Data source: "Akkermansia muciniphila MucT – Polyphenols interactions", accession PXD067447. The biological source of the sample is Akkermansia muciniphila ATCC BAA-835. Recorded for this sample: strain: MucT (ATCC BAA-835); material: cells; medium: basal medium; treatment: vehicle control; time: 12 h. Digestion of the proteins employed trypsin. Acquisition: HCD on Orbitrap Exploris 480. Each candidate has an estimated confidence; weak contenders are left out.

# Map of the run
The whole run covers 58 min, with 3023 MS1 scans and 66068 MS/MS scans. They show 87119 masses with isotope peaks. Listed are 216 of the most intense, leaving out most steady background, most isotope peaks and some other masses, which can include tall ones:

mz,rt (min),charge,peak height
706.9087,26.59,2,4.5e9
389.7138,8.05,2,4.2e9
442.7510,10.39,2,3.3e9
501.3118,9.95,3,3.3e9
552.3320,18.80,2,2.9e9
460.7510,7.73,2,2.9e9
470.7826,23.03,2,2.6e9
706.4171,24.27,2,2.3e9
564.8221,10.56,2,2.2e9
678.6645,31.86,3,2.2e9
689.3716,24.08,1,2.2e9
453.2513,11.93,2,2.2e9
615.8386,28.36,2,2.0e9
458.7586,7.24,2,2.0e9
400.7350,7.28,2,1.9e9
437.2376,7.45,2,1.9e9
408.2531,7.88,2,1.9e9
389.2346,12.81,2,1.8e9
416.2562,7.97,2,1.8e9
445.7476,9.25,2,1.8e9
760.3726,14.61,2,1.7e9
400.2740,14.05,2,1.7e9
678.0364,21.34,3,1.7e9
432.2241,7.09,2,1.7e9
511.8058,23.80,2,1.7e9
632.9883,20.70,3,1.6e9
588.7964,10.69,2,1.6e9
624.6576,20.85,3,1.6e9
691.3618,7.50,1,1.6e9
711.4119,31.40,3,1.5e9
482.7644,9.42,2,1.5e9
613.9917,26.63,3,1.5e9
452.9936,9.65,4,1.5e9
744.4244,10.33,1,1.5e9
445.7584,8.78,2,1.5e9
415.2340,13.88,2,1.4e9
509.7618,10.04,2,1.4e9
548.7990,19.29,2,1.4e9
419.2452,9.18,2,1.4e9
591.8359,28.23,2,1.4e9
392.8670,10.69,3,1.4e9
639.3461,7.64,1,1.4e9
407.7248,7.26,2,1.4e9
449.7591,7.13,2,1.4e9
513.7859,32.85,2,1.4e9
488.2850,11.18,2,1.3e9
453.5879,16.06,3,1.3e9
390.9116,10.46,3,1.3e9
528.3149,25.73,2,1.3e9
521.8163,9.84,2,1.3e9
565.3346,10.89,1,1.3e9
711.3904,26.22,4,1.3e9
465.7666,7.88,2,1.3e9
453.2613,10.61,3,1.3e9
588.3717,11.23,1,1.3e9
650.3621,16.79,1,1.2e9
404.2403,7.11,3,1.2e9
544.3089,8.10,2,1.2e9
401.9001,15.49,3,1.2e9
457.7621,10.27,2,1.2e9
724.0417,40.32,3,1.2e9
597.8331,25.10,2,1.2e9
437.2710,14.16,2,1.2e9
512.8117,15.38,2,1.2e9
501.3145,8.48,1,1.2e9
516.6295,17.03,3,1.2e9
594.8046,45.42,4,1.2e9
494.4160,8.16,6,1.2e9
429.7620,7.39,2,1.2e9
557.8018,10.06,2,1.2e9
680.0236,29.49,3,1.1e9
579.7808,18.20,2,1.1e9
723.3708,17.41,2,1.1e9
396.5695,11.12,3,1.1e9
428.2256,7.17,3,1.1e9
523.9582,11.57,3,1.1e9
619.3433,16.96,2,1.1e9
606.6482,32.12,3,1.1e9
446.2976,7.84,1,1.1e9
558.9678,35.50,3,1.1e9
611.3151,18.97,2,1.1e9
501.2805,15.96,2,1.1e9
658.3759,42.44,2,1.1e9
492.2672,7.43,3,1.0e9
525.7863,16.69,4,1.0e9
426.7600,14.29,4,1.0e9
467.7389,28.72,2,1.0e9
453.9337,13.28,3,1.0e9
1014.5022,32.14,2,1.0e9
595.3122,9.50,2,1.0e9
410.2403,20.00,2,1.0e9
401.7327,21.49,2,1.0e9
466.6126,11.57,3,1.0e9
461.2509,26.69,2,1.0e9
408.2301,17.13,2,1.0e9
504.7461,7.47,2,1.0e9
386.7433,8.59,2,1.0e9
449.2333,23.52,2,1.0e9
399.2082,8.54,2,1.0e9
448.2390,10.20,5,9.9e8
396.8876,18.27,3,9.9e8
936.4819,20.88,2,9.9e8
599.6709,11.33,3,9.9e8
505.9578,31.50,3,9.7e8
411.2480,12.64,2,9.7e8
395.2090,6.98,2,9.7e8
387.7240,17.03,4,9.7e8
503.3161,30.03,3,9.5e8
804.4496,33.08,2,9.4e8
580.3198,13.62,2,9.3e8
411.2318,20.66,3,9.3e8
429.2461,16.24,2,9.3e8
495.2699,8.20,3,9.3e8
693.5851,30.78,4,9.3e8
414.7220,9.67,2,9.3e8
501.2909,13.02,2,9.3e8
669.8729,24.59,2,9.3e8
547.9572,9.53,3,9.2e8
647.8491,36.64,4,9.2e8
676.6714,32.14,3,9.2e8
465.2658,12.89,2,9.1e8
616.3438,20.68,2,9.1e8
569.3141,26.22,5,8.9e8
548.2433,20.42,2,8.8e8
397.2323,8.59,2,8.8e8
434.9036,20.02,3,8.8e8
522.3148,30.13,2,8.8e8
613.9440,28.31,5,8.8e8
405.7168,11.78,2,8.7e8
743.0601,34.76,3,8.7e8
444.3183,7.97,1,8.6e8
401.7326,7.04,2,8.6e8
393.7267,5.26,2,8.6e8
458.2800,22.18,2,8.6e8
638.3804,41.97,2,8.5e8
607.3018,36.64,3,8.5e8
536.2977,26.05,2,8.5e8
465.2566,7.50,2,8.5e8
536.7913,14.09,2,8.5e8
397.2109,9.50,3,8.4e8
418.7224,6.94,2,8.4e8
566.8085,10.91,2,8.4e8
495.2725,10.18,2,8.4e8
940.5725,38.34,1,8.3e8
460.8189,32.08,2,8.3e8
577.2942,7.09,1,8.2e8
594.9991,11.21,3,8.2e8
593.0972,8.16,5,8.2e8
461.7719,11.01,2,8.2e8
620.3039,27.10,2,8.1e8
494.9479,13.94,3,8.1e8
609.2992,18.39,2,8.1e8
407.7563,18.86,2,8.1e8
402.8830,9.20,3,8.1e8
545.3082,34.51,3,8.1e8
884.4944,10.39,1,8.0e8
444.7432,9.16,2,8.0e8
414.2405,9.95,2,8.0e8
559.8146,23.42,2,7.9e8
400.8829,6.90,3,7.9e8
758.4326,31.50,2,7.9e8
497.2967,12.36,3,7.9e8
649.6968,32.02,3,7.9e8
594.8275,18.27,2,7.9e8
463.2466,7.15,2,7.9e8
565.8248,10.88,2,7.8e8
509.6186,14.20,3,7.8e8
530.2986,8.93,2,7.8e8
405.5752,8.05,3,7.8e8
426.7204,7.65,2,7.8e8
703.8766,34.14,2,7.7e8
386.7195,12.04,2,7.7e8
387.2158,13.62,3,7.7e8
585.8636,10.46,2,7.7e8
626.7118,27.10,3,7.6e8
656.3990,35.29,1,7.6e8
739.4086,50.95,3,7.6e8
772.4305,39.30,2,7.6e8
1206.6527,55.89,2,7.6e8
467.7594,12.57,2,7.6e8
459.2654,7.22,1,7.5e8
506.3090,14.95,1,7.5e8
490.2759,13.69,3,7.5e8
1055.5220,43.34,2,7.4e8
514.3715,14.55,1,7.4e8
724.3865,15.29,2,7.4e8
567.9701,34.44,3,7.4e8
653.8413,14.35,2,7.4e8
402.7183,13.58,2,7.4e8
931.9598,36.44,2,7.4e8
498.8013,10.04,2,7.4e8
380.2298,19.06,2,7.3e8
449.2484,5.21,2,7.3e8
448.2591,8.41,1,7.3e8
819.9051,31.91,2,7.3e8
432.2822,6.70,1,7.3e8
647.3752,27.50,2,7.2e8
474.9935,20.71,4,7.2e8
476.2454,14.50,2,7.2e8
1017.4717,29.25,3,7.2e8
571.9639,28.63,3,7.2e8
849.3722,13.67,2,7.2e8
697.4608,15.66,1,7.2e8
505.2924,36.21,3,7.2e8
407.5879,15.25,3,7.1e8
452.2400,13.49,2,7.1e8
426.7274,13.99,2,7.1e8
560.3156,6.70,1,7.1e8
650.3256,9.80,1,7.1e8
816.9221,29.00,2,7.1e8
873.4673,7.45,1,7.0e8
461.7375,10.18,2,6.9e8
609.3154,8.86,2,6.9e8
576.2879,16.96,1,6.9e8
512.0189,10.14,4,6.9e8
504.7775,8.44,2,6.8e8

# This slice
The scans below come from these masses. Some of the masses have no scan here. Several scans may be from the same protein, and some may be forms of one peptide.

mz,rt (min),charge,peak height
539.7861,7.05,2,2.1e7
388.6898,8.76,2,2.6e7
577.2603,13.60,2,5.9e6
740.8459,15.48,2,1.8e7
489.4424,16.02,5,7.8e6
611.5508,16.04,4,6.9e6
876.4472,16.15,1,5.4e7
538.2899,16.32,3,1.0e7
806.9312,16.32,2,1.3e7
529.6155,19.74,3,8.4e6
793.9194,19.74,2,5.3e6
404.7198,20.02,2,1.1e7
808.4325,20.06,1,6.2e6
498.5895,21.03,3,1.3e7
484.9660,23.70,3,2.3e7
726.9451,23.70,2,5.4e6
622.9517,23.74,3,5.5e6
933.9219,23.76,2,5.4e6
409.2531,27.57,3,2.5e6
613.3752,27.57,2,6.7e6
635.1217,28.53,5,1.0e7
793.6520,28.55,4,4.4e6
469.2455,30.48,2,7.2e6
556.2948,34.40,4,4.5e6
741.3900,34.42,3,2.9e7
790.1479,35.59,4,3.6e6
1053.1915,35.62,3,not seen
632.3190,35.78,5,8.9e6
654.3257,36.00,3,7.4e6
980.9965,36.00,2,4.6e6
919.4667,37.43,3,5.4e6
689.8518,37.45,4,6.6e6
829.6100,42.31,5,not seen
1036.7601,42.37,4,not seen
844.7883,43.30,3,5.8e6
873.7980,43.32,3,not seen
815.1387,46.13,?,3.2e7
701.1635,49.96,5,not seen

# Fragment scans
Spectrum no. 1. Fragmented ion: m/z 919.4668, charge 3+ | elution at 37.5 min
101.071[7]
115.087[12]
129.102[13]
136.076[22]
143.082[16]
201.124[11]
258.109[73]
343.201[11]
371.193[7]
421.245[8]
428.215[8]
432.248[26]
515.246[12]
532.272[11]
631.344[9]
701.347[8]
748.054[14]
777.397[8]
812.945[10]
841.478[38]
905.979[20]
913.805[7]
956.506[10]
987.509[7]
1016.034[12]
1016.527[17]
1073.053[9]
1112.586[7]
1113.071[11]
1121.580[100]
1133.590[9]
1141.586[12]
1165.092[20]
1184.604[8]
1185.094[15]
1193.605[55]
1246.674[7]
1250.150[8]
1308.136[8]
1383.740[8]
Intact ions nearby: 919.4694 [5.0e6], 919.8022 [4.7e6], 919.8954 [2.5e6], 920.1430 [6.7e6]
Annotated peaks:
- 432.25: y4
- 701.35: y7 +GPD
- 1133.59: y10 +YRL
- 1246.67: y11 +L
- 1383.74: y12 +H
- 812.95: y15 2+ +GLA
- 905.98: y16 2+ +W
- 987.51: y17 2+ +Y
- 1016.03: y18 2+ +G
- 1073.05: y19 2+ +N
- 1121.58: y20 2+ +P
- 1165.09: y21 2+ +S
- 1193.61: y22 2+ +G
- 1250.15: y23 2+ +L
- 143.08: b2 +AA
- 258.11: b3 +D
- 371.19: b4 +L
- 428.22: b5 +G
- 515.25: b6 +S
- 129.10: y1-H2O
- 1112.59: y20-H2O 2+
- 1113.07: y20-NH3 2+
- 1184.60: y22-H2O 2+
- 1185.09: y22-NH3 2+
- 115.09: a2
- 343.20: a4
- 913.81: p-NH3 3+
- 136.08: Imm-Y
First choice: AADLGSPNGYWGLAHLYRLGPDGVEK (prob. 99%)

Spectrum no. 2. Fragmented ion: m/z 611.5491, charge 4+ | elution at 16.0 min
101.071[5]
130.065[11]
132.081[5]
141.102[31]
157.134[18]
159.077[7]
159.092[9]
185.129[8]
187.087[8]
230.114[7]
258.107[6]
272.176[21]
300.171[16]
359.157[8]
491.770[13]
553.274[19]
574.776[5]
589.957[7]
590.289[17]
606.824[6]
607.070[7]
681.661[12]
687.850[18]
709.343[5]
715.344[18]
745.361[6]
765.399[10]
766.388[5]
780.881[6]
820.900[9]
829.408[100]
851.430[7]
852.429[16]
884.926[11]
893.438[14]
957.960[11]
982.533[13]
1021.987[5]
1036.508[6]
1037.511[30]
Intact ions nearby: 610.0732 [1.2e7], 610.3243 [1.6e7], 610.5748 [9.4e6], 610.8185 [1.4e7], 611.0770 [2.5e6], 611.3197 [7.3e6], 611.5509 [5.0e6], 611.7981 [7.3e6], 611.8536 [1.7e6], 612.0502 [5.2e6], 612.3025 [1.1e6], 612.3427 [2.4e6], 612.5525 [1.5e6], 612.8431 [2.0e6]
Annotated peaks:
- 687.85: y12 2+
- 745.36: y13 2+ +D
- 780.88: y14 2+ +A
- 829.41: y15 2+ +P
- 553.27: y15 3+
- 893.44: y16 2+ +Q
- 957.96: y17 2+ +E
- 1021.99: y19 2+ +GA
- 681.66: y19 3+
- 715.34: y20 3+ +T
- 300.17: b2 +LW
- 820.90: y15-NH3 2+
- 884.93: y16-NH3 2+
- 272.18: a2
- 159.08: internal TG
- 230.11: internal TGA
- 258.11: internal EQ
- 359.16: internal TGAE
- 101.07: Imm-Q
- 159.09: Imm-W
First choice: LWTGAEQPADHLRYGQGHGHGR (prob. 90%)

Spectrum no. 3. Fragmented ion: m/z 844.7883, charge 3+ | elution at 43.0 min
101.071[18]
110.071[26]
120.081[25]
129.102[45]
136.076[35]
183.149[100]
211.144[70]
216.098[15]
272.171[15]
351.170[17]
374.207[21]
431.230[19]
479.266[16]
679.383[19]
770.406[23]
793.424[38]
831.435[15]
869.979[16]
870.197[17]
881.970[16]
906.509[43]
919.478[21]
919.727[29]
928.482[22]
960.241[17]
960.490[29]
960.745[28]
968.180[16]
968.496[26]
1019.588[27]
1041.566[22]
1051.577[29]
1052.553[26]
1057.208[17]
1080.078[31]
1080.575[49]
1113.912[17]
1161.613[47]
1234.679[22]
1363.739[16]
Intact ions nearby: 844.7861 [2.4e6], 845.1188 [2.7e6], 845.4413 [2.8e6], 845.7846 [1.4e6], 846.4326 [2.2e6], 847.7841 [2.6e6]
Annotated peaks:
- 351.17: y3 +TCK
- 479.27: y4 +K
- 679.38: y6 +SL
- 793.42: y7 +N
- 906.51: y8 +L
- 1019.59: y9 +L
- 1234.68: y11 +SQ
- 1363.74: y12 +E
- 831.44: y15 2+ +GLQ
- 881.97: y16 2+ +T
- 1051.58: y19 2+ +PLE
- 1080.08: y20 2+ +G
- 1161.61: y21 2+ +Y
- 211.14: b2 +PL
- 374.21: b3 +Y
- 431.23: b4 +G
- 770.41: b7 +PLE
- 928.48: b9 +TG
- 1041.57: b10 +L
- 129.10: y1-H2O
- 183.15: a2
- 216.10: internal SQ
- 101.07: Imm-Q
- 136.08: Imm-Y
- 1080.58: y20 2+ M+1
First choice: PLYGPLETGLQESQLLNSLKTCK (prob. 99%)

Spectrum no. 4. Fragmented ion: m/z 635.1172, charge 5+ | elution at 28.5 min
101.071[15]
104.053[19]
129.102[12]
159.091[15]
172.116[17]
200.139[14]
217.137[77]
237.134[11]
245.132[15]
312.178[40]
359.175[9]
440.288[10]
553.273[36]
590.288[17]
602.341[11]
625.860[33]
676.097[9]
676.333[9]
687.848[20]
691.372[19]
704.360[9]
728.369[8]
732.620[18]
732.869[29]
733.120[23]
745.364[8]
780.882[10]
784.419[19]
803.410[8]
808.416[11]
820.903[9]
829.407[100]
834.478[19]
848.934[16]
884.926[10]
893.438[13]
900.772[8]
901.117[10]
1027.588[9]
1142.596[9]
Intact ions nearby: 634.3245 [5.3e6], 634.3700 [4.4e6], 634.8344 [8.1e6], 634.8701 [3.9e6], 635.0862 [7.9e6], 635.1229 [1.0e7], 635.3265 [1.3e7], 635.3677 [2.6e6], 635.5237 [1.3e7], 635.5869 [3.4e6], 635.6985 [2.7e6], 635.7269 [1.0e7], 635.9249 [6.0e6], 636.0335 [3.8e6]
Compared with scan 2, this peptide measures about 728.38 Da heavier. Shared peaks include scan 2's y12 2+, y13 2+, y14 2+, y15 2+, y15 3+ and y16 2+.
Annotated peaks:
- 687.85: y12 2+
- 745.36: y13 2+ +D
- 780.88: y14 2+ +A
- 829.41: y15 2+ +P
- 553.27: y15 3+
- 893.44: y16 2+ +Q
- 900.77: y24 3+
- 245.13: b2 +MI
- 359.18: b3 +N
- 884.93: y16-NH3 2+
- 217.14: a2
- 101.07: Imm-Q
- 104.05: Imm-M
- 159.09: Imm-W
First choice: MINITRLWTGAEQPADHLRYGQGHGHGR (prob. 90%)

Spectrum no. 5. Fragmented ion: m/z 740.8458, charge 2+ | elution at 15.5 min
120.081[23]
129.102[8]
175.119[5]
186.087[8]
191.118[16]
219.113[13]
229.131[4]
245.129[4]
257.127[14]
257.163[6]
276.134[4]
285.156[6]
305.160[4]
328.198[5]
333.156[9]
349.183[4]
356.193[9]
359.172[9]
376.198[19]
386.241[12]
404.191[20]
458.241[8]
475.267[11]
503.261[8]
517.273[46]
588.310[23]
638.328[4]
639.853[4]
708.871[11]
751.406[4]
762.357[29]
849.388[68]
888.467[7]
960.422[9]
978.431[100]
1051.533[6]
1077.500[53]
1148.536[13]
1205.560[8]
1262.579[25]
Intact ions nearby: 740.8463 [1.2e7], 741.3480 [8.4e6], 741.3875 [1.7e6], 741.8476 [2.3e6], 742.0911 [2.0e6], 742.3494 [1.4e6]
Annotated peaks:
- 175.12: y1 +R
- 349.18: y3 +SS
- 517.27: y5 +PA
- 588.31: y6 +A
- 762.36: y7 +C[Propionamide]
- 849.39: y8 +S
- 978.43: y9 +E
- 1077.50: y10 +V
- 1148.54: y11 +A
- 1205.56: y12 +G
- 1262.58: y13 +G
- 219.11: b2 +FA
- 276.13: b3 +G
- 333.16: b4 +G
- 404.19: b5 +A
- 503.26: b6 +V
- 960.42: y9-H2O
- 191.12: a2
- 305.16: a4
- 376.20: a5
- 475.27: a6
- 186.09: internal AGG
- 257.13: internal AGGA
- 285.16: internal GGAV
- 120.08: Imm-F
First choice: FAGGAVESC[Propionamide]APASSR (prob. 90%)

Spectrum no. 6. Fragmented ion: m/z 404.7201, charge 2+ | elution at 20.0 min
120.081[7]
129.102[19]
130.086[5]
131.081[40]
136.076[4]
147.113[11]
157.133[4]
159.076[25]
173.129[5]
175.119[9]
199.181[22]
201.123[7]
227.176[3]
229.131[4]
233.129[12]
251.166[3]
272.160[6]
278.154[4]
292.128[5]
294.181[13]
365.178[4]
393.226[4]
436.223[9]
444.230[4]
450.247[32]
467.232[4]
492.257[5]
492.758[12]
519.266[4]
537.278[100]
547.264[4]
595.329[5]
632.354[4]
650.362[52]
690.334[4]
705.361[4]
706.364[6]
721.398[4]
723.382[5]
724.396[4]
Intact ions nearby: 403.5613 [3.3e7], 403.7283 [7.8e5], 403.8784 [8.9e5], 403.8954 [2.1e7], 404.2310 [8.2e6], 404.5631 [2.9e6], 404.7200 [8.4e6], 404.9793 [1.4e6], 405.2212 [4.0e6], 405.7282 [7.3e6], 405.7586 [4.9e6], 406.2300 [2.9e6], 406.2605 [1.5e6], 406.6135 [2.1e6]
Annotated peaks:
- 175.12: y1 +R
- 393.23: y3 +FA
- 450.25: y4 +G
- 537.28: y5 +S
- 650.36: y6 +L
- 721.40: y7 +A
- 159.08: b2 +SA
- 272.16: b3 +L
- 229.13: y2-NH3
- 519.27: y5-H2O
- 632.35: y6-H2O
- 131.08: a2
- 173.13: internal LS-CO
- 201.12: internal LS
- 292.13: internal SGF
- 120.08: Imm-F
First choice: SALSGFAR (prob. 99%)

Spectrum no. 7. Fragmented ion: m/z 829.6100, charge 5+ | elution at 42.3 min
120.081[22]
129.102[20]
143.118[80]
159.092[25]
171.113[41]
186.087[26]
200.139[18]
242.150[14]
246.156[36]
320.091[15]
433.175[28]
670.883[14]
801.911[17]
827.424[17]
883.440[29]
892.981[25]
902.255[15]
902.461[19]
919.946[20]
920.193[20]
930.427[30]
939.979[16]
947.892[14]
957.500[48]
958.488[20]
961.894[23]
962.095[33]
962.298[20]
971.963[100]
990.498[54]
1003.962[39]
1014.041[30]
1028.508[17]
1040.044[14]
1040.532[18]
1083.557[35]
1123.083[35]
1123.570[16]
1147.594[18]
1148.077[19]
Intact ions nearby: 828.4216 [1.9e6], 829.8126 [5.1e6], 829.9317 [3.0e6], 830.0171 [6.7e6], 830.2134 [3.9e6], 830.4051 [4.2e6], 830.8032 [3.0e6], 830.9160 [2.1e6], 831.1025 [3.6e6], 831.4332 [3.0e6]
Annotated peaks:
- 246.16: y2 +AR
- 883.44: y15 2+
- 939.98: y16 2+ +L
- 990.50: y17 2+ +T
- 1040.04: y18 2+ +V
- 1083.56: y19 2+ +S
- 1147.59: y20 2+ +Q
- 827.42: y21 3+ +W
- 171.11: b2 +GI
- 242.15: b3 +A
- 1040.53: b11
- 143.12: a2
- 120.08: Imm-F
- 159.09: Imm-W
First choice: GIANIDTQGAVHPDQFWQSVTLGNVKSDRFSDLWDAR (prob. 90%)

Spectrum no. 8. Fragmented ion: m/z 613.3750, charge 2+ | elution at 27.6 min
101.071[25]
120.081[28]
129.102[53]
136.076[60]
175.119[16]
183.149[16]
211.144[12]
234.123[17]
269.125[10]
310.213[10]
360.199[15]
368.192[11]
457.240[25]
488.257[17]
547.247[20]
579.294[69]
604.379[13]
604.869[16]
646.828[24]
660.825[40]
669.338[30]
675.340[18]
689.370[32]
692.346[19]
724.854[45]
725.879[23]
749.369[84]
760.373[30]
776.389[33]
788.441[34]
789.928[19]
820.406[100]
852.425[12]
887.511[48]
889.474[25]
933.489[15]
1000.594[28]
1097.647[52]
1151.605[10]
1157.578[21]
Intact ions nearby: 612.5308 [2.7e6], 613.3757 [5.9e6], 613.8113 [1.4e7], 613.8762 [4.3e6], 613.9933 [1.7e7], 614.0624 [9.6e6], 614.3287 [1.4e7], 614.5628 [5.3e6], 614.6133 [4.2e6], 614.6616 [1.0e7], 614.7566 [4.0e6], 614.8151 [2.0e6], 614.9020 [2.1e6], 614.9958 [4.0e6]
Annotated peaks:
- 175.12: y1 +R
- 689.37: y5
- 788.44: y6 +V
- 887.51: y7 +V
- 1000.59: y8 +I
- 1097.65: y9 +P
- 310.21: internal PIV
First choice: KPIVVWNITR (prob. 99%)
Probably co-isolated: KIDREEESLGYQAIAGGFQGQR (4+), giving y3 360.20, y4 488.26, y6 692.35, y7 749.37, y8 820.41, y9 933.49, b10 1157.58

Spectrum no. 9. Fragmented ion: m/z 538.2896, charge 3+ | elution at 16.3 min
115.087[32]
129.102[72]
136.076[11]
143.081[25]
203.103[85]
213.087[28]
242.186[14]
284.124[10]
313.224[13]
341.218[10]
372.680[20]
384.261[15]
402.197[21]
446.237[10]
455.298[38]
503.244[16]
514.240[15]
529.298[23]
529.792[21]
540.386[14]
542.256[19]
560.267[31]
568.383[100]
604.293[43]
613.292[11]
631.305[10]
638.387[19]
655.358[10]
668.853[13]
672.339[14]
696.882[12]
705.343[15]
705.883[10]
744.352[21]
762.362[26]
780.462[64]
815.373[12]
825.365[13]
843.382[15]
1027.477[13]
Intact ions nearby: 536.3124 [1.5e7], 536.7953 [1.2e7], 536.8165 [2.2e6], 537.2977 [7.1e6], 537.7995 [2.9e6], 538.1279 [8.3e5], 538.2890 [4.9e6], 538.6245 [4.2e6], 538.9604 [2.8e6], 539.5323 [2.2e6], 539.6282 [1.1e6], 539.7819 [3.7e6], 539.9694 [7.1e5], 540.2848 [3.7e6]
Annotated peaks:
- 203.10: y2 +PS
- 604.29: y6
- 705.34: y7 +T
- 762.36: y8 +G
- 143.08: b2 +AA
- 384.26: b4 +LK
- 455.30: b5 +A
- 568.38: b6 +L
- 780.46: b8 +PD
- 655.36: b14 2+
- 705.88: b15 2+ +T
- 744.35: y8-H2O
- 372.68: y8-H2O 2+
- 1027.48: y11-H2O
- 514.24: y11-H2O 2+
- 696.88: b15-H2O 2+
- 115.09: a2
- 540.39: a6
- 213.09: internal PD
- 242.19: internal LK
- 284.12: internal PDA
- 313.22: internal ALK
- 402.20: internal TGKD
First choice: AALKALPDAGTGKDTPS (prob. 99%)

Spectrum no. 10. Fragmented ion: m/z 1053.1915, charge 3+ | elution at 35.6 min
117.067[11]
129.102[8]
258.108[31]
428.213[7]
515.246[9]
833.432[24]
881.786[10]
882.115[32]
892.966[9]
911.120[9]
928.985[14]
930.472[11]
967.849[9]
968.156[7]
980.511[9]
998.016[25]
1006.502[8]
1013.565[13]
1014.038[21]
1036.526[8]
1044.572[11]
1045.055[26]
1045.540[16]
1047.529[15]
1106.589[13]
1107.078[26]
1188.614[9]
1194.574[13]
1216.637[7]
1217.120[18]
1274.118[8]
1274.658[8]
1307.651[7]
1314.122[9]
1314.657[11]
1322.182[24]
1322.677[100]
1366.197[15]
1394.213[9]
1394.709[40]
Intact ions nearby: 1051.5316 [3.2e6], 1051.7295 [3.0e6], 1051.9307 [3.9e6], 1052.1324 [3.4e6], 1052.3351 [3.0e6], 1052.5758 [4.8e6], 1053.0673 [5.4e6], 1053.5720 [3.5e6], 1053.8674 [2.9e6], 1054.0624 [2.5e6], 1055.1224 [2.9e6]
Relative to scan 1, the neutral mass is about 401.17 Da heavier. Shared peaks include scan 1's b3, b5 and b6. Moved by the same mass, divided by the ion's charge: scan 1's y4 to 833.43 (y7 here), y16 2+ to 1106.59 (y19 2+ here), y18 2+ to 1216.64 (y21 2+ here), y20 2+ to 1322.18 (y23 2+ here), y22 2+ to 1394.21 (y25 2+ here).
Annotated peaks:
- 833.43: y7
- 892.97: y15 2+
- 1106.59: y19 2+
- 1216.64: y21 2+ +GY
- 1322.18: y23 2+ +PN
- 1394.21: y25 2+ +GS
- 258.11: b3 +AAD
- 428.21: b5 +LG
- 515.25: b6 +S
- 1047.53: p-NH3 3+
First choice: AADLGSPNGYWGLAHLYRLGPDGVEKNMR (prob. 90%)

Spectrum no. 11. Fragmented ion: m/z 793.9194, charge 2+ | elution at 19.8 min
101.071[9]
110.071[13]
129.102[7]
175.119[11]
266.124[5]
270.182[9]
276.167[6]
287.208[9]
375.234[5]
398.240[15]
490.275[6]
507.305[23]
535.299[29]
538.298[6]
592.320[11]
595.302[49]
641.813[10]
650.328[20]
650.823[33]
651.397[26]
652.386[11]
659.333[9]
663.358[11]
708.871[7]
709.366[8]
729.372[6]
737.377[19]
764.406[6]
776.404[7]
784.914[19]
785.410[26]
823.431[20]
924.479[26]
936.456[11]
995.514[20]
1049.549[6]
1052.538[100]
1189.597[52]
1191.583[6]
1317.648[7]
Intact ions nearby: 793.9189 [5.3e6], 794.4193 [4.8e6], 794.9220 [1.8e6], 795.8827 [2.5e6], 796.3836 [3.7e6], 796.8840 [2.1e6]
Annotated peaks:
- 175.12: y1 +R
- 276.17: y2 +T
- 375.23: y3 +V
- 538.30: y4 +Y
- 823.43: y7 +GDI
- 924.48: y8 +T
- 995.51: y9 +A
- 1052.54: y10 +G
- 1189.60: y11 +H
- 595.30: y11 2+
- 1317.65: y12 +Q
- 659.33: y12 2+
- 708.87: y13 2+ +V
- 737.38: y14 2+ +G
- 270.18: b3 +IGV
- 398.24: b4 +Q
- 535.30: b5 +H
- 592.32: b6 +G
- 663.36: b7 +A
- 764.41: b8 +T
- 936.46: b10 +GD
- 650.33: y12-H2O 2+
- 650.82: y12-NH3 2+
- 507.31: a5
- 784.91: p-H2O 2+
- 785.41: p-NH3 2+
- 266.12: internal QH
- 101.07: Imm-Q
- 110.07: Imm-H
First choice: IGVQHGATGDIYVTR (prob. 99%)

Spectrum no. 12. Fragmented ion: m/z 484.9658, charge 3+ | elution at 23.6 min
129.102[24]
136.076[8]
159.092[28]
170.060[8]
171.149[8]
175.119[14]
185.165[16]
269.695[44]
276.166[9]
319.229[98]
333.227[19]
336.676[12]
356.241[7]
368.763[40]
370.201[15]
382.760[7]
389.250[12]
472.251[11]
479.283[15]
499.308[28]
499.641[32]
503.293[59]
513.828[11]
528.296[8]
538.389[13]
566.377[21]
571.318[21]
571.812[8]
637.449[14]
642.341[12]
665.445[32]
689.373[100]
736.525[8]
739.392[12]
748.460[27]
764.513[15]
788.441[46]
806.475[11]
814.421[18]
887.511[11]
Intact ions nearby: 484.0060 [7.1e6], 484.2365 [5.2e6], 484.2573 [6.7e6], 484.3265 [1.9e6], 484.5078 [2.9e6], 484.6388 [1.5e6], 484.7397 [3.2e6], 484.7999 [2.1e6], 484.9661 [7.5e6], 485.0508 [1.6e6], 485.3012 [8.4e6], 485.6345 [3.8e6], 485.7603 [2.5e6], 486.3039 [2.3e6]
Relative to scan 8, the neutral mass is about 227.14 Da heavier. The peaks in common include scan 8's y1, y5, y6 and y7.
Annotated peaks:
- 175.12: y1 +R
- 276.17: y2 +T
- 389.25: y3 +I
- 503.29: y4 +N
- 689.37: y5 +W
- 788.44: y6 +V
- 887.51: y7 +V
- 356.24: b3 +ARK
- 566.38: b5 +PI
- 665.45: b6 +V
- 333.23: b6 2+
- 764.51: b7 +V
- 382.76: b7 2+
- 336.68: y5-NH3 2+
- 637.45: a6
- 159.09: Imm-W
First choice: ARKPIVVWNITR (prob. 99%)

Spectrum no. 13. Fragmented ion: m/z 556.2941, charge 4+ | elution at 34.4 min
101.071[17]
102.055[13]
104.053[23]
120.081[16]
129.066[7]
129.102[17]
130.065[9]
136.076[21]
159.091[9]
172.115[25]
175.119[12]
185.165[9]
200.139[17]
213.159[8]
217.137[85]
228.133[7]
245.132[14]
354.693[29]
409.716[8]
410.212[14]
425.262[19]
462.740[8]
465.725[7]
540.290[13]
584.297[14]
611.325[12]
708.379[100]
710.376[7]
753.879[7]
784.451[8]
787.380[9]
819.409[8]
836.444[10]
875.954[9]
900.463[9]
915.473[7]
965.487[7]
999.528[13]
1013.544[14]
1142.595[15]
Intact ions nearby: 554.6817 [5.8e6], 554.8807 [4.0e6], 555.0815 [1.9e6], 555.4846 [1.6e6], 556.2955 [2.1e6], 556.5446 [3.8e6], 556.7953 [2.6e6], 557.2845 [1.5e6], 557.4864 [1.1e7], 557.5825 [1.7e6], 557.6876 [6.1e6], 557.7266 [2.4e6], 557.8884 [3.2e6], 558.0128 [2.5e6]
Annotated peaks:
- 175.12: y1 +R
- 425.26: y3 +HL
- 540.29: y4 +D
- 611.33: y5 +A
- 708.38: y6 +P
- 354.69: y6 2+
- 836.44: y7 +Q
- 965.49: y8 +E
- 875.95: y15 2+
- 245.13: b2 +MI
- 819.41: y7-NH3
- 409.72: y7-H2O 2+
- 410.21: y7-NH3 2+
- 217.14: a2
- 129.07: internal GA
- 200.14: internal IN-CO
- 228.13: internal IN
- 101.07: Imm-Q
- 102.06: Imm-E
- 104.05: Imm-M
- 159.09: Imm-W
First choice: MINITRLWTGAEQPADHLR (prob. 99%)

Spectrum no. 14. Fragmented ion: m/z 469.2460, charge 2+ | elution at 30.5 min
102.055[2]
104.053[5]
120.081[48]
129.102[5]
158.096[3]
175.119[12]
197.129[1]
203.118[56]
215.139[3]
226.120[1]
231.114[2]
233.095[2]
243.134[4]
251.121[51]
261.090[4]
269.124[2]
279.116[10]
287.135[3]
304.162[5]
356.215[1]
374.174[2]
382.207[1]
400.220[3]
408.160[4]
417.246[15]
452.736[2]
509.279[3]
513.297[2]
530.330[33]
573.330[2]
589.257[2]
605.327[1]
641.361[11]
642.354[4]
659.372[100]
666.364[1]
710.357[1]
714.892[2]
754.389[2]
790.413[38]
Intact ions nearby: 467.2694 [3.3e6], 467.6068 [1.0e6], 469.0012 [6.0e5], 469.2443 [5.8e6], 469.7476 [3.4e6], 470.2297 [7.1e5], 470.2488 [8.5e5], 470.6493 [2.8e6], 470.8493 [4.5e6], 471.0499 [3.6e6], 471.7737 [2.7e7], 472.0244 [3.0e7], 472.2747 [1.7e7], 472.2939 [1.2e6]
Annotated peaks:
- 175.12: y1 +R
- 304.16: y2 +E
- 417.25: y3 +L
- 530.33: y4 +L
- 659.37: y5 +E
- 790.41: y6 +M
- 279.12: b2 +FM
- 408.16: b3 +E
- 287.14: y2-NH3
- 400.22: y3-NH3
- 641.36: y5-H2O
- 251.12: a2
- 215.14: internal EL-CO
- 233.10: internal ME-CO
- 243.13: internal EL
- 261.09: internal ME
- 356.22: internal ELL
- 374.17: internal MEL
- 102.06: Imm-E
- 104.05: Imm-M
- 120.08: Imm-F
First choice: FMELLER (prob. 99%)

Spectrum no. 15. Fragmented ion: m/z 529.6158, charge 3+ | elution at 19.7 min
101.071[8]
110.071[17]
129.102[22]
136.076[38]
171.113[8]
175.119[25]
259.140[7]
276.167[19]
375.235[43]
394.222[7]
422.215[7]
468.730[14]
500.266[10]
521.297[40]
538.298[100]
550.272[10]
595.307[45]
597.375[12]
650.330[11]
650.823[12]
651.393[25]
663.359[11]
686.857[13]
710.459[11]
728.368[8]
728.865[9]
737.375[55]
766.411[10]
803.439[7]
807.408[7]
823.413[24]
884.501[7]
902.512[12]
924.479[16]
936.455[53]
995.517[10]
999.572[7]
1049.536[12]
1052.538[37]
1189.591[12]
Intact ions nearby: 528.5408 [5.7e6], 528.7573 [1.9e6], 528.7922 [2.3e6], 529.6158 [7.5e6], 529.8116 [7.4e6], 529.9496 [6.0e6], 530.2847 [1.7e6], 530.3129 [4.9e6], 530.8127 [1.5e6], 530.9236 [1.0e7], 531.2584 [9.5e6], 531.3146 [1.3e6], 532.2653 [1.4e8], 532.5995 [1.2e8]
Same neutral mass as scan 11, in a different charge state and at about the same time. Shared peaks include scan 11's y3, y4, y8, y9, y10, y11, y11 2+ and y14 2+.
Annotated peaks:
- 175.12: y1 +R
- 276.17: y2 +T
- 375.24: y3 +V
- 538.30: y4 +Y
- 766.41: y6 +DI
- 924.48: y8 +TG
- 995.52: y9 +A
- 1052.54: y10 +G
- 1189.59: y11 +H
- 595.31: y11 2+
- 737.38: y14 2+ +GVQ
- 171.11: b2 +IG
- 663.36: b7
- 936.46: b10 +TGD
- 468.73: b10 2+
- 1049.54: b11 +I
- 259.14: y2-NH3
- 650.33: y12-H2O 2+
- 650.82: y12-NH3 2+
- 728.37: y14-H2O 2+
- 728.87: y14-NH3 2+
- 422.22: internal GVQH
- 101.07: Imm-Q
- 110.07: Imm-H
- 136.08: Imm-Y
First choice: IGVQHGATGDIYVTR (prob. 99%)

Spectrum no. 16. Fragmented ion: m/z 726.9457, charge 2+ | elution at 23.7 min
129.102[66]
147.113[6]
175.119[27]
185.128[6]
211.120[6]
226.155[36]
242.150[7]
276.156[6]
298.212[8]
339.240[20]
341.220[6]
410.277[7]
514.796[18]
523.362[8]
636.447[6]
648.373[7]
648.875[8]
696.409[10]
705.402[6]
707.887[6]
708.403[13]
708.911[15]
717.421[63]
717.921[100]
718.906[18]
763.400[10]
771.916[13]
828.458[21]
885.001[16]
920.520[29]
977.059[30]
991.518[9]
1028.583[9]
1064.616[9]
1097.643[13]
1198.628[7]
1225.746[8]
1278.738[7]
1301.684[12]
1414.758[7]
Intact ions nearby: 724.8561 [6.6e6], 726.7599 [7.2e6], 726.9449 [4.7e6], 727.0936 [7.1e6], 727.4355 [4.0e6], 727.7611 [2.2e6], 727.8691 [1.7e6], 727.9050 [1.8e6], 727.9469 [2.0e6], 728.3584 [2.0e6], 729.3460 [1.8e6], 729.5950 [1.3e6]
Annotated peaks:
- 175.12: y1 +R
- 1097.64: y9
- 1225.75: y10 +K
- 1064.62: b9
- 211.12: b2-NH3
First choice: ARKPIVVWNITR (prob. 90%)
Probably co-isolated: PKIALIQLSADARPSVNKEK (3+), giving y1 147.11, b2 226.16, y2 276.16, b3 339.24, b4 410.28, b5 523.36, b6 636.45, y9 1028.58, y12 1301.68, y13 1414.76

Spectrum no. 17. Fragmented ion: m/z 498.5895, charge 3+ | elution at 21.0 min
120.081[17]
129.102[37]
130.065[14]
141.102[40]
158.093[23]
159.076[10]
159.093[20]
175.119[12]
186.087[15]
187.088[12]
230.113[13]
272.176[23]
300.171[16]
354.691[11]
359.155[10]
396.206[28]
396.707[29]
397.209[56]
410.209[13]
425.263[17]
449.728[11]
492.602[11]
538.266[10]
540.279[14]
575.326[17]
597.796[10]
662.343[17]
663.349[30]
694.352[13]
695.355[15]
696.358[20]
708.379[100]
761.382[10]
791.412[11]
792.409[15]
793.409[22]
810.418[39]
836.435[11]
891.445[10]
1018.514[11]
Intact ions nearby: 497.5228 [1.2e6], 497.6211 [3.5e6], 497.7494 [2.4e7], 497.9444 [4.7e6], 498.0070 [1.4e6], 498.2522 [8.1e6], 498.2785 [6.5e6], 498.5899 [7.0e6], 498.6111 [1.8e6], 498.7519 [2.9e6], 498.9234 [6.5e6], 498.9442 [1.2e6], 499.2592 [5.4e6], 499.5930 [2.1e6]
Relative to scan 13, this peptide measures about 728.40 Da lighter. Recurring here: that scan's y1, y3, y6, y6 2+ and y7.
Annotated peaks:
- 175.12: y1 +R
- 425.26: y3 +HL
- 708.38: y6 +PAD
- 354.69: y6 2+
- 836.44: y7 +Q
- 597.80: y11 2+
- 300.17: b2 +LW
- 158.09: y1-NH3
- 410.21: y7-NH3 2+
- 1018.51: y9-H2O
- 538.27: y10-H2O 2+
- 272.18: a2
- 230.11: internal TGA
- 359.16: internal TGAE
- 159.09: Imm-W
First choice: LWTGAEQPADHLR (prob. 99%)

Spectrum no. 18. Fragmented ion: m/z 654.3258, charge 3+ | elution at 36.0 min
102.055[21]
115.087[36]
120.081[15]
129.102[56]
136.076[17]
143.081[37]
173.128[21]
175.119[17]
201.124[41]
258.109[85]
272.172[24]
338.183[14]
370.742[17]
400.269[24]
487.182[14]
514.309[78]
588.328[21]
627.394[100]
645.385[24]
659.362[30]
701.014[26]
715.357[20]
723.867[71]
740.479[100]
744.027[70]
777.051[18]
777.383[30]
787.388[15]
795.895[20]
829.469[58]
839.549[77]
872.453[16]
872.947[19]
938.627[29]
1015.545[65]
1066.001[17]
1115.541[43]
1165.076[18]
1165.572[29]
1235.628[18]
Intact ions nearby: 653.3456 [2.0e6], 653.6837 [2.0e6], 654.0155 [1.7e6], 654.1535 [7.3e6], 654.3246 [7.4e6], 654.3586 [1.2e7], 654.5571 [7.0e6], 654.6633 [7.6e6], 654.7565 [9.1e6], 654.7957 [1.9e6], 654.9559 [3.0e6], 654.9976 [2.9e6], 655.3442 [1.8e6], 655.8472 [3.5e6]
Against scan 1, this peptide measures about 795.42 Da lighter. The peaks in common include that scan's b2 and b3. Shifted by that mass, divided by the ion's charge: scan 1's y12 to 588.33 (y4 here), y20 2+ to 723.87 (y12 2+ here), y22 2+ to 795.90 (y14 2+ here).
Annotated peaks:
- 175.12: y1 +R
- 338.18: y2 +Y
- 588.33: y4 +HL
- 659.36: y5 +A
- 829.47: y7 +GL
- 1015.55: y8 +W
- 1235.63: y10 +GY
- 723.87: y12 2+ +PN
- 795.90: y14 2+ +GS
- 143.08: b2 +AA
- 258.11: b3 +D
- 715.36: y12-NH3 2+
- 787.39: y14-NH3 2+
- 115.09: a2
- 136.08: Imm-Y
First choice: AADLGSPNGYWGLAHLYR (prob. 99%)
Probably co-isolated: VTEKDFVKVDGRHMTPMEEVVVLLNKPR (5+), giving b2 201.12, y2 272.17, y3 400.27, y4 514.31, y5 627.39, y6 740.48, y7 839.55

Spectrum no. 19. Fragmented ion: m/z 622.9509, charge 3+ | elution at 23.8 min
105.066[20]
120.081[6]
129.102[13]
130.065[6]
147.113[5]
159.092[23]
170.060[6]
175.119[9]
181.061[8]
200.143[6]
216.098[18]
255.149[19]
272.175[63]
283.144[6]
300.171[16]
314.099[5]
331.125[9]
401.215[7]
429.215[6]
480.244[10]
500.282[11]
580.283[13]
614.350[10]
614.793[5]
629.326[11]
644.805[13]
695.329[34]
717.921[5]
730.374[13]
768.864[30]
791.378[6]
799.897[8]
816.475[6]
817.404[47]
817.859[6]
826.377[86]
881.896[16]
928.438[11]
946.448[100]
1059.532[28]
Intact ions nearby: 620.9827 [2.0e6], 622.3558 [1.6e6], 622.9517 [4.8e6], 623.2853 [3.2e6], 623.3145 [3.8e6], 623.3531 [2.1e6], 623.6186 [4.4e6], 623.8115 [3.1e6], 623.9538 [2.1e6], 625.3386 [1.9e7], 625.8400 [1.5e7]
Annotated peaks:
- 175.12: y1 +R
- 480.24: y7 2+
- 580.28: y9 2+ +AE
- 644.81: y10 2+ +E
- 695.33: y11 2+ +T
- 768.86: y12 2+ +F
- 826.38: y13 2+ +D
- 216.10: b2 +SQ
- 331.13: b3 +D
- 817.86: y13-NH3 2+
- 881.90: y14-NH3 2+
- 314.10: b3-NH3
- 120.08: Imm-F
- 159.09: Imm-W
First choice: SQDFTEAEAREWQNR (prob. 99%)
Probably co-isolated: WLESTEVEPR (2+), giving b2 300.17, y3 401.22, b3 429.22, y4 500.28, y5 629.33, y6 730.37, y7 817.40, y8 946.45, y9 1059.53

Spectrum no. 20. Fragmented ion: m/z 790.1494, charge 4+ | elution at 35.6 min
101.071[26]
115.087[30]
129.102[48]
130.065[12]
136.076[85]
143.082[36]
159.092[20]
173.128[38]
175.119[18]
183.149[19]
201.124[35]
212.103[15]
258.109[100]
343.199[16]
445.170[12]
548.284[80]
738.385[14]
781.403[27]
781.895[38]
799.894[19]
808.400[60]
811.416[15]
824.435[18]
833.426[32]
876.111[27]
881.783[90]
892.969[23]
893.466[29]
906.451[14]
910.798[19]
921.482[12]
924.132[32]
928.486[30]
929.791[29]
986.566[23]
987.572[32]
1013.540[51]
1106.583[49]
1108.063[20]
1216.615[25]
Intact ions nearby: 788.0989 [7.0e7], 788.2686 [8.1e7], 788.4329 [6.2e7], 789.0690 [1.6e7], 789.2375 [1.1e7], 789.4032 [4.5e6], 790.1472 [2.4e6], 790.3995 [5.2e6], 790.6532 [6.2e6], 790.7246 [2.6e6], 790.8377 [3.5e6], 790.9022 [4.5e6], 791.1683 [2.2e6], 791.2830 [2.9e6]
Same neutral mass as scan 10, in a different charge state and at about the same time. Shared peaks include scan 10's b3, y7, y15 2+, y19 2+ and y21 2+.
Annotated peaks:
- 175.12: y1 +R
- 833.43: y7
- 824.44: y14 2+
- 892.97: y15 2+ +H
- 928.49: y16 2+ +A
- 1013.54: y18 2+ +GL
- 1106.58: y19 2+ +W
- 1216.62: y21 2+ +GY
- 811.42: y21 3+
- 881.78: y23 3+ +PN
- 910.80: y24 3+ +S
- 929.79: y25 3+ +G
- 143.08: b2 +AA
- 258.11: b3 +D
- 115.09: a2
- 212.10: internal PN
- 136.08: Imm-Y
- 159.09: Imm-W
- 893.47: y15 2+ M+1
First choice: AADLGSPNGYWGLAHLYRLGPDGVEKNMR (prob. 90%)

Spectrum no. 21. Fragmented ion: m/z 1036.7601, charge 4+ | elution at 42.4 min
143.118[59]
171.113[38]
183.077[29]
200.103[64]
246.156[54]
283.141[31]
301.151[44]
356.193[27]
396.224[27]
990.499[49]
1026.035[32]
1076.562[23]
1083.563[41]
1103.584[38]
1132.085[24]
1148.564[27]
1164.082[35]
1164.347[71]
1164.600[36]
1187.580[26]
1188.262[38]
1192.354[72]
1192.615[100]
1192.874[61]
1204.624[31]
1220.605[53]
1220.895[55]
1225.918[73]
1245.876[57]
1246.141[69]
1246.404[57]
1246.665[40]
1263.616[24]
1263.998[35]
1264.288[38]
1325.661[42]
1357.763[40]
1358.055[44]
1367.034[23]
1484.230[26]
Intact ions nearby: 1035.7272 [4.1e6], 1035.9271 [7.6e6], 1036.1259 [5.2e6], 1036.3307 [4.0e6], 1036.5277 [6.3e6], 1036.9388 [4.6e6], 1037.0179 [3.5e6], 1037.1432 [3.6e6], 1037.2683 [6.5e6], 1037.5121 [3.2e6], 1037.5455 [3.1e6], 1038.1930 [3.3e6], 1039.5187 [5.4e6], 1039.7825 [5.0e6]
The same neutral mass as scan 7, at another charge and at about the same time. The peaks in common include that scan's b2, y2 and y17 2+.
Annotated peaks:
- 246.16: y2 +AR
- 990.50: y17 2+
- 1484.23: y25 2+
- 1187.58: y31 3+
- 1225.92: y32 3+ +D
- 1263.62: y33 3+ +I
- 171.11: b2 +GI
- 356.19: b4 +AN
- 143.12: a2
First choice: GIANIDTQGAVHPDQFWQSVTLGNVKSDRFSDLWDAR (prob. 60%)

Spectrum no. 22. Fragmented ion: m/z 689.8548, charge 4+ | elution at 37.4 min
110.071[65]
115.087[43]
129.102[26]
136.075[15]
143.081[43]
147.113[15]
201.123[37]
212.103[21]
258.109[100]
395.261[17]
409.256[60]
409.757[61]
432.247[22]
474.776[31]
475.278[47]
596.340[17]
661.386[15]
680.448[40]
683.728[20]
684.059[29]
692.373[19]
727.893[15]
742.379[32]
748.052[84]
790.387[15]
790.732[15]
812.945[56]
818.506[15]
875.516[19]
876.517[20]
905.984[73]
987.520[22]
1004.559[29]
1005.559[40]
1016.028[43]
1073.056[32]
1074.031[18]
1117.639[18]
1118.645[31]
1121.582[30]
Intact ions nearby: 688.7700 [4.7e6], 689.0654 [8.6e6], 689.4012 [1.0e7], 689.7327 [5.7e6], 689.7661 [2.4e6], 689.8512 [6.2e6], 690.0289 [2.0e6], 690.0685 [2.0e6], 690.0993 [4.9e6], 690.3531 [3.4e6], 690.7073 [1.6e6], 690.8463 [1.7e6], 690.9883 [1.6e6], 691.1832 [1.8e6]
Same neutral mass as scan 1, in a different charge state and at about the same time. Shared peaks include scan 1's b3, y4, y15 2+, y16 2+, y17 2+, y18 2+, y19 2+ and y20 2+.
Annotated peaks:
- 147.11: y1 +K
- 432.25: y4 +GVE
- 692.37: y12 2+
- 727.89: y13 2+ +A
- 812.95: y15 2+ +GL
- 905.98: y16 2+ +W
- 987.52: y17 2+ +Y
- 1016.03: y18 2+ +G
- 1073.06: y19 2+ +N
- 1121.58: y20 2+ +P
- 748.05: y20 3+
- 143.08: b2 +AA
- 258.11: b3 +D
- 129.10: y1-H2O
- 115.09: a2
- 212.10: internal PN
- 110.07: Imm-H
- 136.08: Imm-Y
First choice: AADLGSPNGYWGLAHLYRLGPDGVEK (prob. 90%)
Probably co-isolated: TIRIPVHMIETINKLMR (3+), giving y5 661.39, b6 680.45, y7 875.52, y8 1004.56, y9 1117.64

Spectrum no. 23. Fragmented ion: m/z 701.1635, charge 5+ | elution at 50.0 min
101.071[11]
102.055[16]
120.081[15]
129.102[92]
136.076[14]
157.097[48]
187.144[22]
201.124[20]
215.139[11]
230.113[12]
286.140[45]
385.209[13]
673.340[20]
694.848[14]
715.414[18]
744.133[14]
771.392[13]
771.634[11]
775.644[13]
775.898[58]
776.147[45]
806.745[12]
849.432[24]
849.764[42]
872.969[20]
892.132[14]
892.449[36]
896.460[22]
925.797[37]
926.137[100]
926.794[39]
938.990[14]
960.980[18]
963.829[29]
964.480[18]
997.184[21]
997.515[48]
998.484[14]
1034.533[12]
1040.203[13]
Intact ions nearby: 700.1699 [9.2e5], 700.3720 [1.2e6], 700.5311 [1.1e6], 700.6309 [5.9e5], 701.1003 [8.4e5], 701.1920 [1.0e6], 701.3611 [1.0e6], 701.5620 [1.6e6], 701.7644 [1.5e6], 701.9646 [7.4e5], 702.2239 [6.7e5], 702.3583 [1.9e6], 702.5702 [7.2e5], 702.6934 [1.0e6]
Annotated peaks:
- 872.97: y15 2+
- 849.43: y22 3+
- 925.80: y24 3+ +TQ
- 997.18: y26 3+ +TL
- 157.10: b2 +GV
- 286.14: b3 +E
- 385.21: b4 +V
- 129.10: a2
- 101.07: Imm-Q
- 102.06: Imm-E
- 849.76: y22 3+ M+1
- 926.14: y24 3+ M+1
- 997.52: y26 3+ M+1
First choice: GVEVQTLTQEEARNAMDTLIARVEEWKAEGK (prob. 60%)

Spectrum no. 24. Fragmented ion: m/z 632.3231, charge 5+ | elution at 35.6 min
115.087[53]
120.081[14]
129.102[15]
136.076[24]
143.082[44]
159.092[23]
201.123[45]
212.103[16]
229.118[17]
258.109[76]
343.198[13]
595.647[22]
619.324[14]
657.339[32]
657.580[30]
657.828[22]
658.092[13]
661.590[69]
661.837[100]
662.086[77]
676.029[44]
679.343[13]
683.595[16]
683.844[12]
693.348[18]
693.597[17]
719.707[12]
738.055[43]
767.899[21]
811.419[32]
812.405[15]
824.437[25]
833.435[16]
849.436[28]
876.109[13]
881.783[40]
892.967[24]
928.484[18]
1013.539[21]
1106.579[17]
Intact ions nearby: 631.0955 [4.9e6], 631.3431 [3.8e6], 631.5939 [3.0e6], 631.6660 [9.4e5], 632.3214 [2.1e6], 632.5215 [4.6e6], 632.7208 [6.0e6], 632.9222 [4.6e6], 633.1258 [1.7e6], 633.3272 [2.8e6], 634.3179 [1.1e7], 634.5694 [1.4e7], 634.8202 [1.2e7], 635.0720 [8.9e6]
Same neutral mass as scan 20, in a different charge state and at about the same time. The peaks in common include that scan's y7, y14 2+, y15 2+, y16 2+, y18 2+, y19 2+, y21 3+ and y23 3+.
Annotated peaks:
- 833.44: y7
- 767.90: y13 2+
- 824.44: y14 2+ +L
- 892.97: y15 2+ +H
- 595.65: y15 3+
- 928.48: y16 2+ +A
- 619.32: y16 3+
- 1013.54: y18 2+ +GL
- 676.03: y18 3+
- 1106.58: y19 2+ +W
- 738.06: y19 3+
- 811.42: y21 3+ +GY
- 849.44: y22 3+ +N
- 881.78: y23 3+ +P
- 143.08: b2 +AA
- 258.11: b3 +D
- 812.41: b16 2+
- 115.09: a2
- 201.12: internal DL-CO
- 212.10: internal PN
- 229.12: internal DL
- 136.08: Imm-Y
- 159.09: Imm-W
First choice: AADLGSPNGYWGLAHLYRLGPDGVEKNMR (prob. 90%)

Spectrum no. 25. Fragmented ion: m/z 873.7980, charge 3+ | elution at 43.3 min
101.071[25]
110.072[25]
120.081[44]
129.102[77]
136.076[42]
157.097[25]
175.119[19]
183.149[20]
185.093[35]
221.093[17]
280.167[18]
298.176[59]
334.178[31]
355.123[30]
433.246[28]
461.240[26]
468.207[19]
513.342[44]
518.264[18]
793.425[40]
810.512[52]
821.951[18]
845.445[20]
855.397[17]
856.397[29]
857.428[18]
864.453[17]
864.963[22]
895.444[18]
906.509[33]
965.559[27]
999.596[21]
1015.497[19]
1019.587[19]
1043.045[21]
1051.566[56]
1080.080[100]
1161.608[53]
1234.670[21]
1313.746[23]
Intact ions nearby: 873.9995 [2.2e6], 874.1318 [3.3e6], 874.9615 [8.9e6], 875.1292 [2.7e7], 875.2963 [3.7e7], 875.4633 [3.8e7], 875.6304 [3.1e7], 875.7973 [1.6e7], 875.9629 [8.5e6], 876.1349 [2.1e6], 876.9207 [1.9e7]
Compared with scan 3, this peptide measures about 87.03 Da heavier. Recurring here: scan 3's y7, y8, y9, y11, y19 2+, y20 2+ and y21 2+. Shifted by that mass: scan 3's b2 to 298.18 (b3 here), b3 to 461.24 (b4 here), b4 to 518.26 (b5 here), b7 to 857.43 (b8 here), b9 to 1015.50 (b10 here).
Annotated peaks:
- 793.43: y7
- 906.51: y8 +L
- 1019.59: y9 +L
- 1234.67: y11 +SQ
- 1051.57: y19 2+
- 1080.08: y20 2+ +G
- 1161.61: y21 2+ +Y
- 185.09: b2 +SP
- 298.18: b3 +L
- 461.24: b4 +Y
- 518.26: b5 +G
- 857.43: b8 +PLE
- 1015.50: b10 +TG
- 129.10: y1-H2O
- 1043.05: y19-NH3 2+
- 280.17: b3-H2O
- 157.10: a2
- 433.25: a4
- 221.09: internal YG
- 334.18: internal LYG
- 101.07: Imm-Q
- 136.08: Imm-Y
First choice: SPLYGPLETGLQESQLLNSLKTCK (prob. 90%)

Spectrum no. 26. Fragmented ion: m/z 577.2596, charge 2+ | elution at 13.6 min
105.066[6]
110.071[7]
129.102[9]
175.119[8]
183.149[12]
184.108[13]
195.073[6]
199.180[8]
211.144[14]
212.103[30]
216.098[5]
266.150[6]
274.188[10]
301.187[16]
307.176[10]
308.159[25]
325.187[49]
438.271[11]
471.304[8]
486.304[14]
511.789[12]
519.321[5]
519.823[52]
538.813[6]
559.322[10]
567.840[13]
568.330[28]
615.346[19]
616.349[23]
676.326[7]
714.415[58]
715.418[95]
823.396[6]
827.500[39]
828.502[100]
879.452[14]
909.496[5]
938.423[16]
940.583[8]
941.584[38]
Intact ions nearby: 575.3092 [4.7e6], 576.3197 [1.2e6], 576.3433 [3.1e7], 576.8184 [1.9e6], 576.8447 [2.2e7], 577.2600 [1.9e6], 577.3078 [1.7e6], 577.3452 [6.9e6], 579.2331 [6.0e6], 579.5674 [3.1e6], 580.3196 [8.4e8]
Annotated peaks:
- 175.12: y1 +R
- 676.33: y6
- 823.40: y7 +F
- 938.42: y8 +D
- 216.10: b2 +SQ
First choice: SQDFTEAEAR (prob. 90%)
Probably co-isolated: NPLIVEGKGPK (2+), giving b2 212.10, y3 301.19, b3 325.19, b4 438.27, y5 486.30, y6 615.35, y7 714.42, y8 827.50, y9 940.58

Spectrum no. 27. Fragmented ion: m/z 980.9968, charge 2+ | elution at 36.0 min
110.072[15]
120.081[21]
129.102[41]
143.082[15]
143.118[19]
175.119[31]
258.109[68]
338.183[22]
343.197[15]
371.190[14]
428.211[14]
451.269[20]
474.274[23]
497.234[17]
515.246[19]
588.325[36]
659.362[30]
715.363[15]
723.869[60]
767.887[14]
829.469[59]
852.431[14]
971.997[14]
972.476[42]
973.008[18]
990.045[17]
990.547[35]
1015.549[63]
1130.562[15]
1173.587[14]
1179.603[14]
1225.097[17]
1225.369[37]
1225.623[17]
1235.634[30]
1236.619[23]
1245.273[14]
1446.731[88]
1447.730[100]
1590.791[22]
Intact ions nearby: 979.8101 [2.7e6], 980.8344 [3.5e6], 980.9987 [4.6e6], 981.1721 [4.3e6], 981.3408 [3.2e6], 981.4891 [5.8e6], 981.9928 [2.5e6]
The same neutral mass as scan 18, in a different charge state and at about the same time. The peaks in common include scan 18's y1, y2, y4, y5, y7, y8, y10 and y12 2+.
Annotated peaks:
- 175.12: y1 +R
- 338.18: y2 +Y
- 451.27: y3 +L
- 588.33: y4 +H
- 659.36: y5 +A
- 829.47: y7 +GL
- 1015.55: y8 +W
- 1235.63: y10 +GY
- 1446.73: y12 +PN
- 723.87: y12 2+
- 1590.79: y14 +GS
- 852.43: y15 2+ +L
- 143.08: b2 +AA
- 258.11: b3 +D
- 371.19: b4 +L
- 428.21: b5 +G
- 515.25: b6 +S
- 497.23: b6-H2O
- 343.20: a4
- 972.48: p-NH3 2+
- 110.07: Imm-H
- 1447.73: y12 M+1
First choice: AADLGSPNGYWGLAHLYR (prob. 90%)

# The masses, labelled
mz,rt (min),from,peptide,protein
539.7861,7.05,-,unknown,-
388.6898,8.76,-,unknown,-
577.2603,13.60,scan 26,SQDFTEAEAR,Sel1 domain protein repeat-containing protein (B2UKV4)
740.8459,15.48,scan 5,FAGGAVESC[Propionamide]APASSR,Pre-heme d1 synthase (B2UQ90)
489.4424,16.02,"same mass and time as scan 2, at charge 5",LWTGAEQPADHLRYGQGHGHGR,Pre-heme d1 synthase (B2UQ90)
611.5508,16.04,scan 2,LWTGAEQPADHLRYGQGHGHGR,Pre-heme d1 synthase (B2UQ90)
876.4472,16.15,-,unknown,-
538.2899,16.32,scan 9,AALKALPDAGTGKDTPS,Sel1 domain protein repeat-containing protein (B2UKV4)
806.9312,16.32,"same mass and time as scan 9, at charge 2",AALKALPDAGTGKDTPS,Sel1 domain protein repeat-containing protein (B2UKV4)
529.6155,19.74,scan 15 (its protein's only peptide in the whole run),IGVQHGATGDIYVTR,Putative glutamine transport system permease protein GlnP (B2UKZ5) (rests on one peptide)
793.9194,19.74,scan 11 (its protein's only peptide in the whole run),IGVQHGATGDIYVTR,Putative glutamine transport system permease protein GlnP (B2UKZ5) (rests on one peptide)
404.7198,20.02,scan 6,SALSGFAR,Sel1 domain protein repeat-containing protein (B2UKV4)
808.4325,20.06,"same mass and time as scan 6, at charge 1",SALSGFAR,Sel1 domain protein repeat-containing protein (B2UKV4)
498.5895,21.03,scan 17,LWTGAEQPADHLR,Pre-heme d1 synthase (B2UQ90)
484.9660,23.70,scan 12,ARKPIVVWNITR,Pre-heme d1 synthase (B2UQ90)
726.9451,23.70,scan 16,ARKPIVVWNITR,Pre-heme d1 synthase (B2UQ90)
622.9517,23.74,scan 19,SQDFTEAEAREWQNR,Sel1 domain protein repeat-containing protein (B2UKV4)
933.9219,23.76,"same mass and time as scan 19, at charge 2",SQDFTEAEAREWQNR,Sel1 domain protein repeat-containing protein (B2UKV4)
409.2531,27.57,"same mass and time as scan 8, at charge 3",KPIVVWNITR,Pre-heme d1 synthase (B2UQ90)
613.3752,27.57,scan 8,KPIVVWNITR,Pre-heme d1 synthase (B2UQ90)
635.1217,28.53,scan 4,MINITRLWTGAEQPADHLRYGQGHGHGR,Pre-heme d1 synthase (B2UQ90)
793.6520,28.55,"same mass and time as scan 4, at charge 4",MINITRLWTGAEQPADHLRYGQGHGHGR,Pre-heme d1 synthase (B2UQ90)
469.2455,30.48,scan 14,FMELLER,Pre-heme d1 synthase (B2UQ90)
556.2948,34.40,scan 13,MINITRLWTGAEQPADHLR,Pre-heme d1 synthase (B2UQ90)
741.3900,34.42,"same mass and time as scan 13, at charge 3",MINITRLWTGAEQPADHLR,Pre-heme d1 synthase (B2UQ90)
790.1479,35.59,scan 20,AADLGSPNGYWGLAHLYRLGPDGVEKNMR,Sel1 domain protein repeat-containing protein (B2UKV4)
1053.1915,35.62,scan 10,AADLGSPNGYWGLAHLYRLGPDGVEKNMR,Sel1 domain protein repeat-containing protein (B2UKV4)
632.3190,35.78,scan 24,AADLGSPNGYWGLAHLYRLGPDGVEKNMR,Sel1 domain protein repeat-containing protein (B2UKV4)
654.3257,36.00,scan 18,AADLGSPNGYWGLAHLYR,Sel1 domain protein repeat-containing protein (B2UKV4)
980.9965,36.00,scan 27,AADLGSPNGYWGLAHLYR,Sel1 domain protein repeat-containing protein (B2UKV4)
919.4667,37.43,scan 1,AADLGSPNGYWGLAHLYRLGPDGVEK,Sel1 domain protein repeat-containing protein (B2UKV4)
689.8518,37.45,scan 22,AADLGSPNGYWGLAHLYRLGPDGVEK,Sel1 domain protein repeat-containing protein (B2UKV4)
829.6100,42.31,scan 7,GIANIDTQGAVHPDQFWQSVTLGNVKSDRFSDLWDAR,Pre-heme d1 synthase (B2UQ90)
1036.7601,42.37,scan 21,GIANIDTQGAVHPDQFWQSVTLGNVKSDRFSDLWDAR (uncertain),"Pre-heme d1 synthase (B2UQ90), if the peptide is right"
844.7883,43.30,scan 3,PLYGPLETGLQESQLLNSLKTCK,Sel1 domain protein repeat-containing protein (B2UKV4)
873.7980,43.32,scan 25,SPLYGPLETGLQESQLLNSLKTCK,Sel1 domain protein repeat-containing protein (B2UKV4)
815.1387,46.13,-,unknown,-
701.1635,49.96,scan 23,GVEVQTLTQEEARNAMDTLIARVEEWKAEGK (uncertain),"Pre-heme d1 synthase (B2UQ90), if the peptide is right"

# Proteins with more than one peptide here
- Scans 1, 3, 6, 9, 10, 18, 19, 20, 22, 24, 25, 26 and 27: 9 peptides of Sel1 domain protein repeat-containing protein (Amuc_1404, B2UKV4). These scans cover residues 22-45, 234-262, 271-278, 293-307 and 357-373 of its 373 residues.
- Scans 2, 4, 5, 7, 8, 12, 13, 14, 16 and 17: 9 peptides of Pre-heme d1 synthase (Amuc_0791, B2UQ90). These scans cover residues 1-55, 110-116 and 305-341 of its 415 residues. Scans 21 and 23 may belong here too.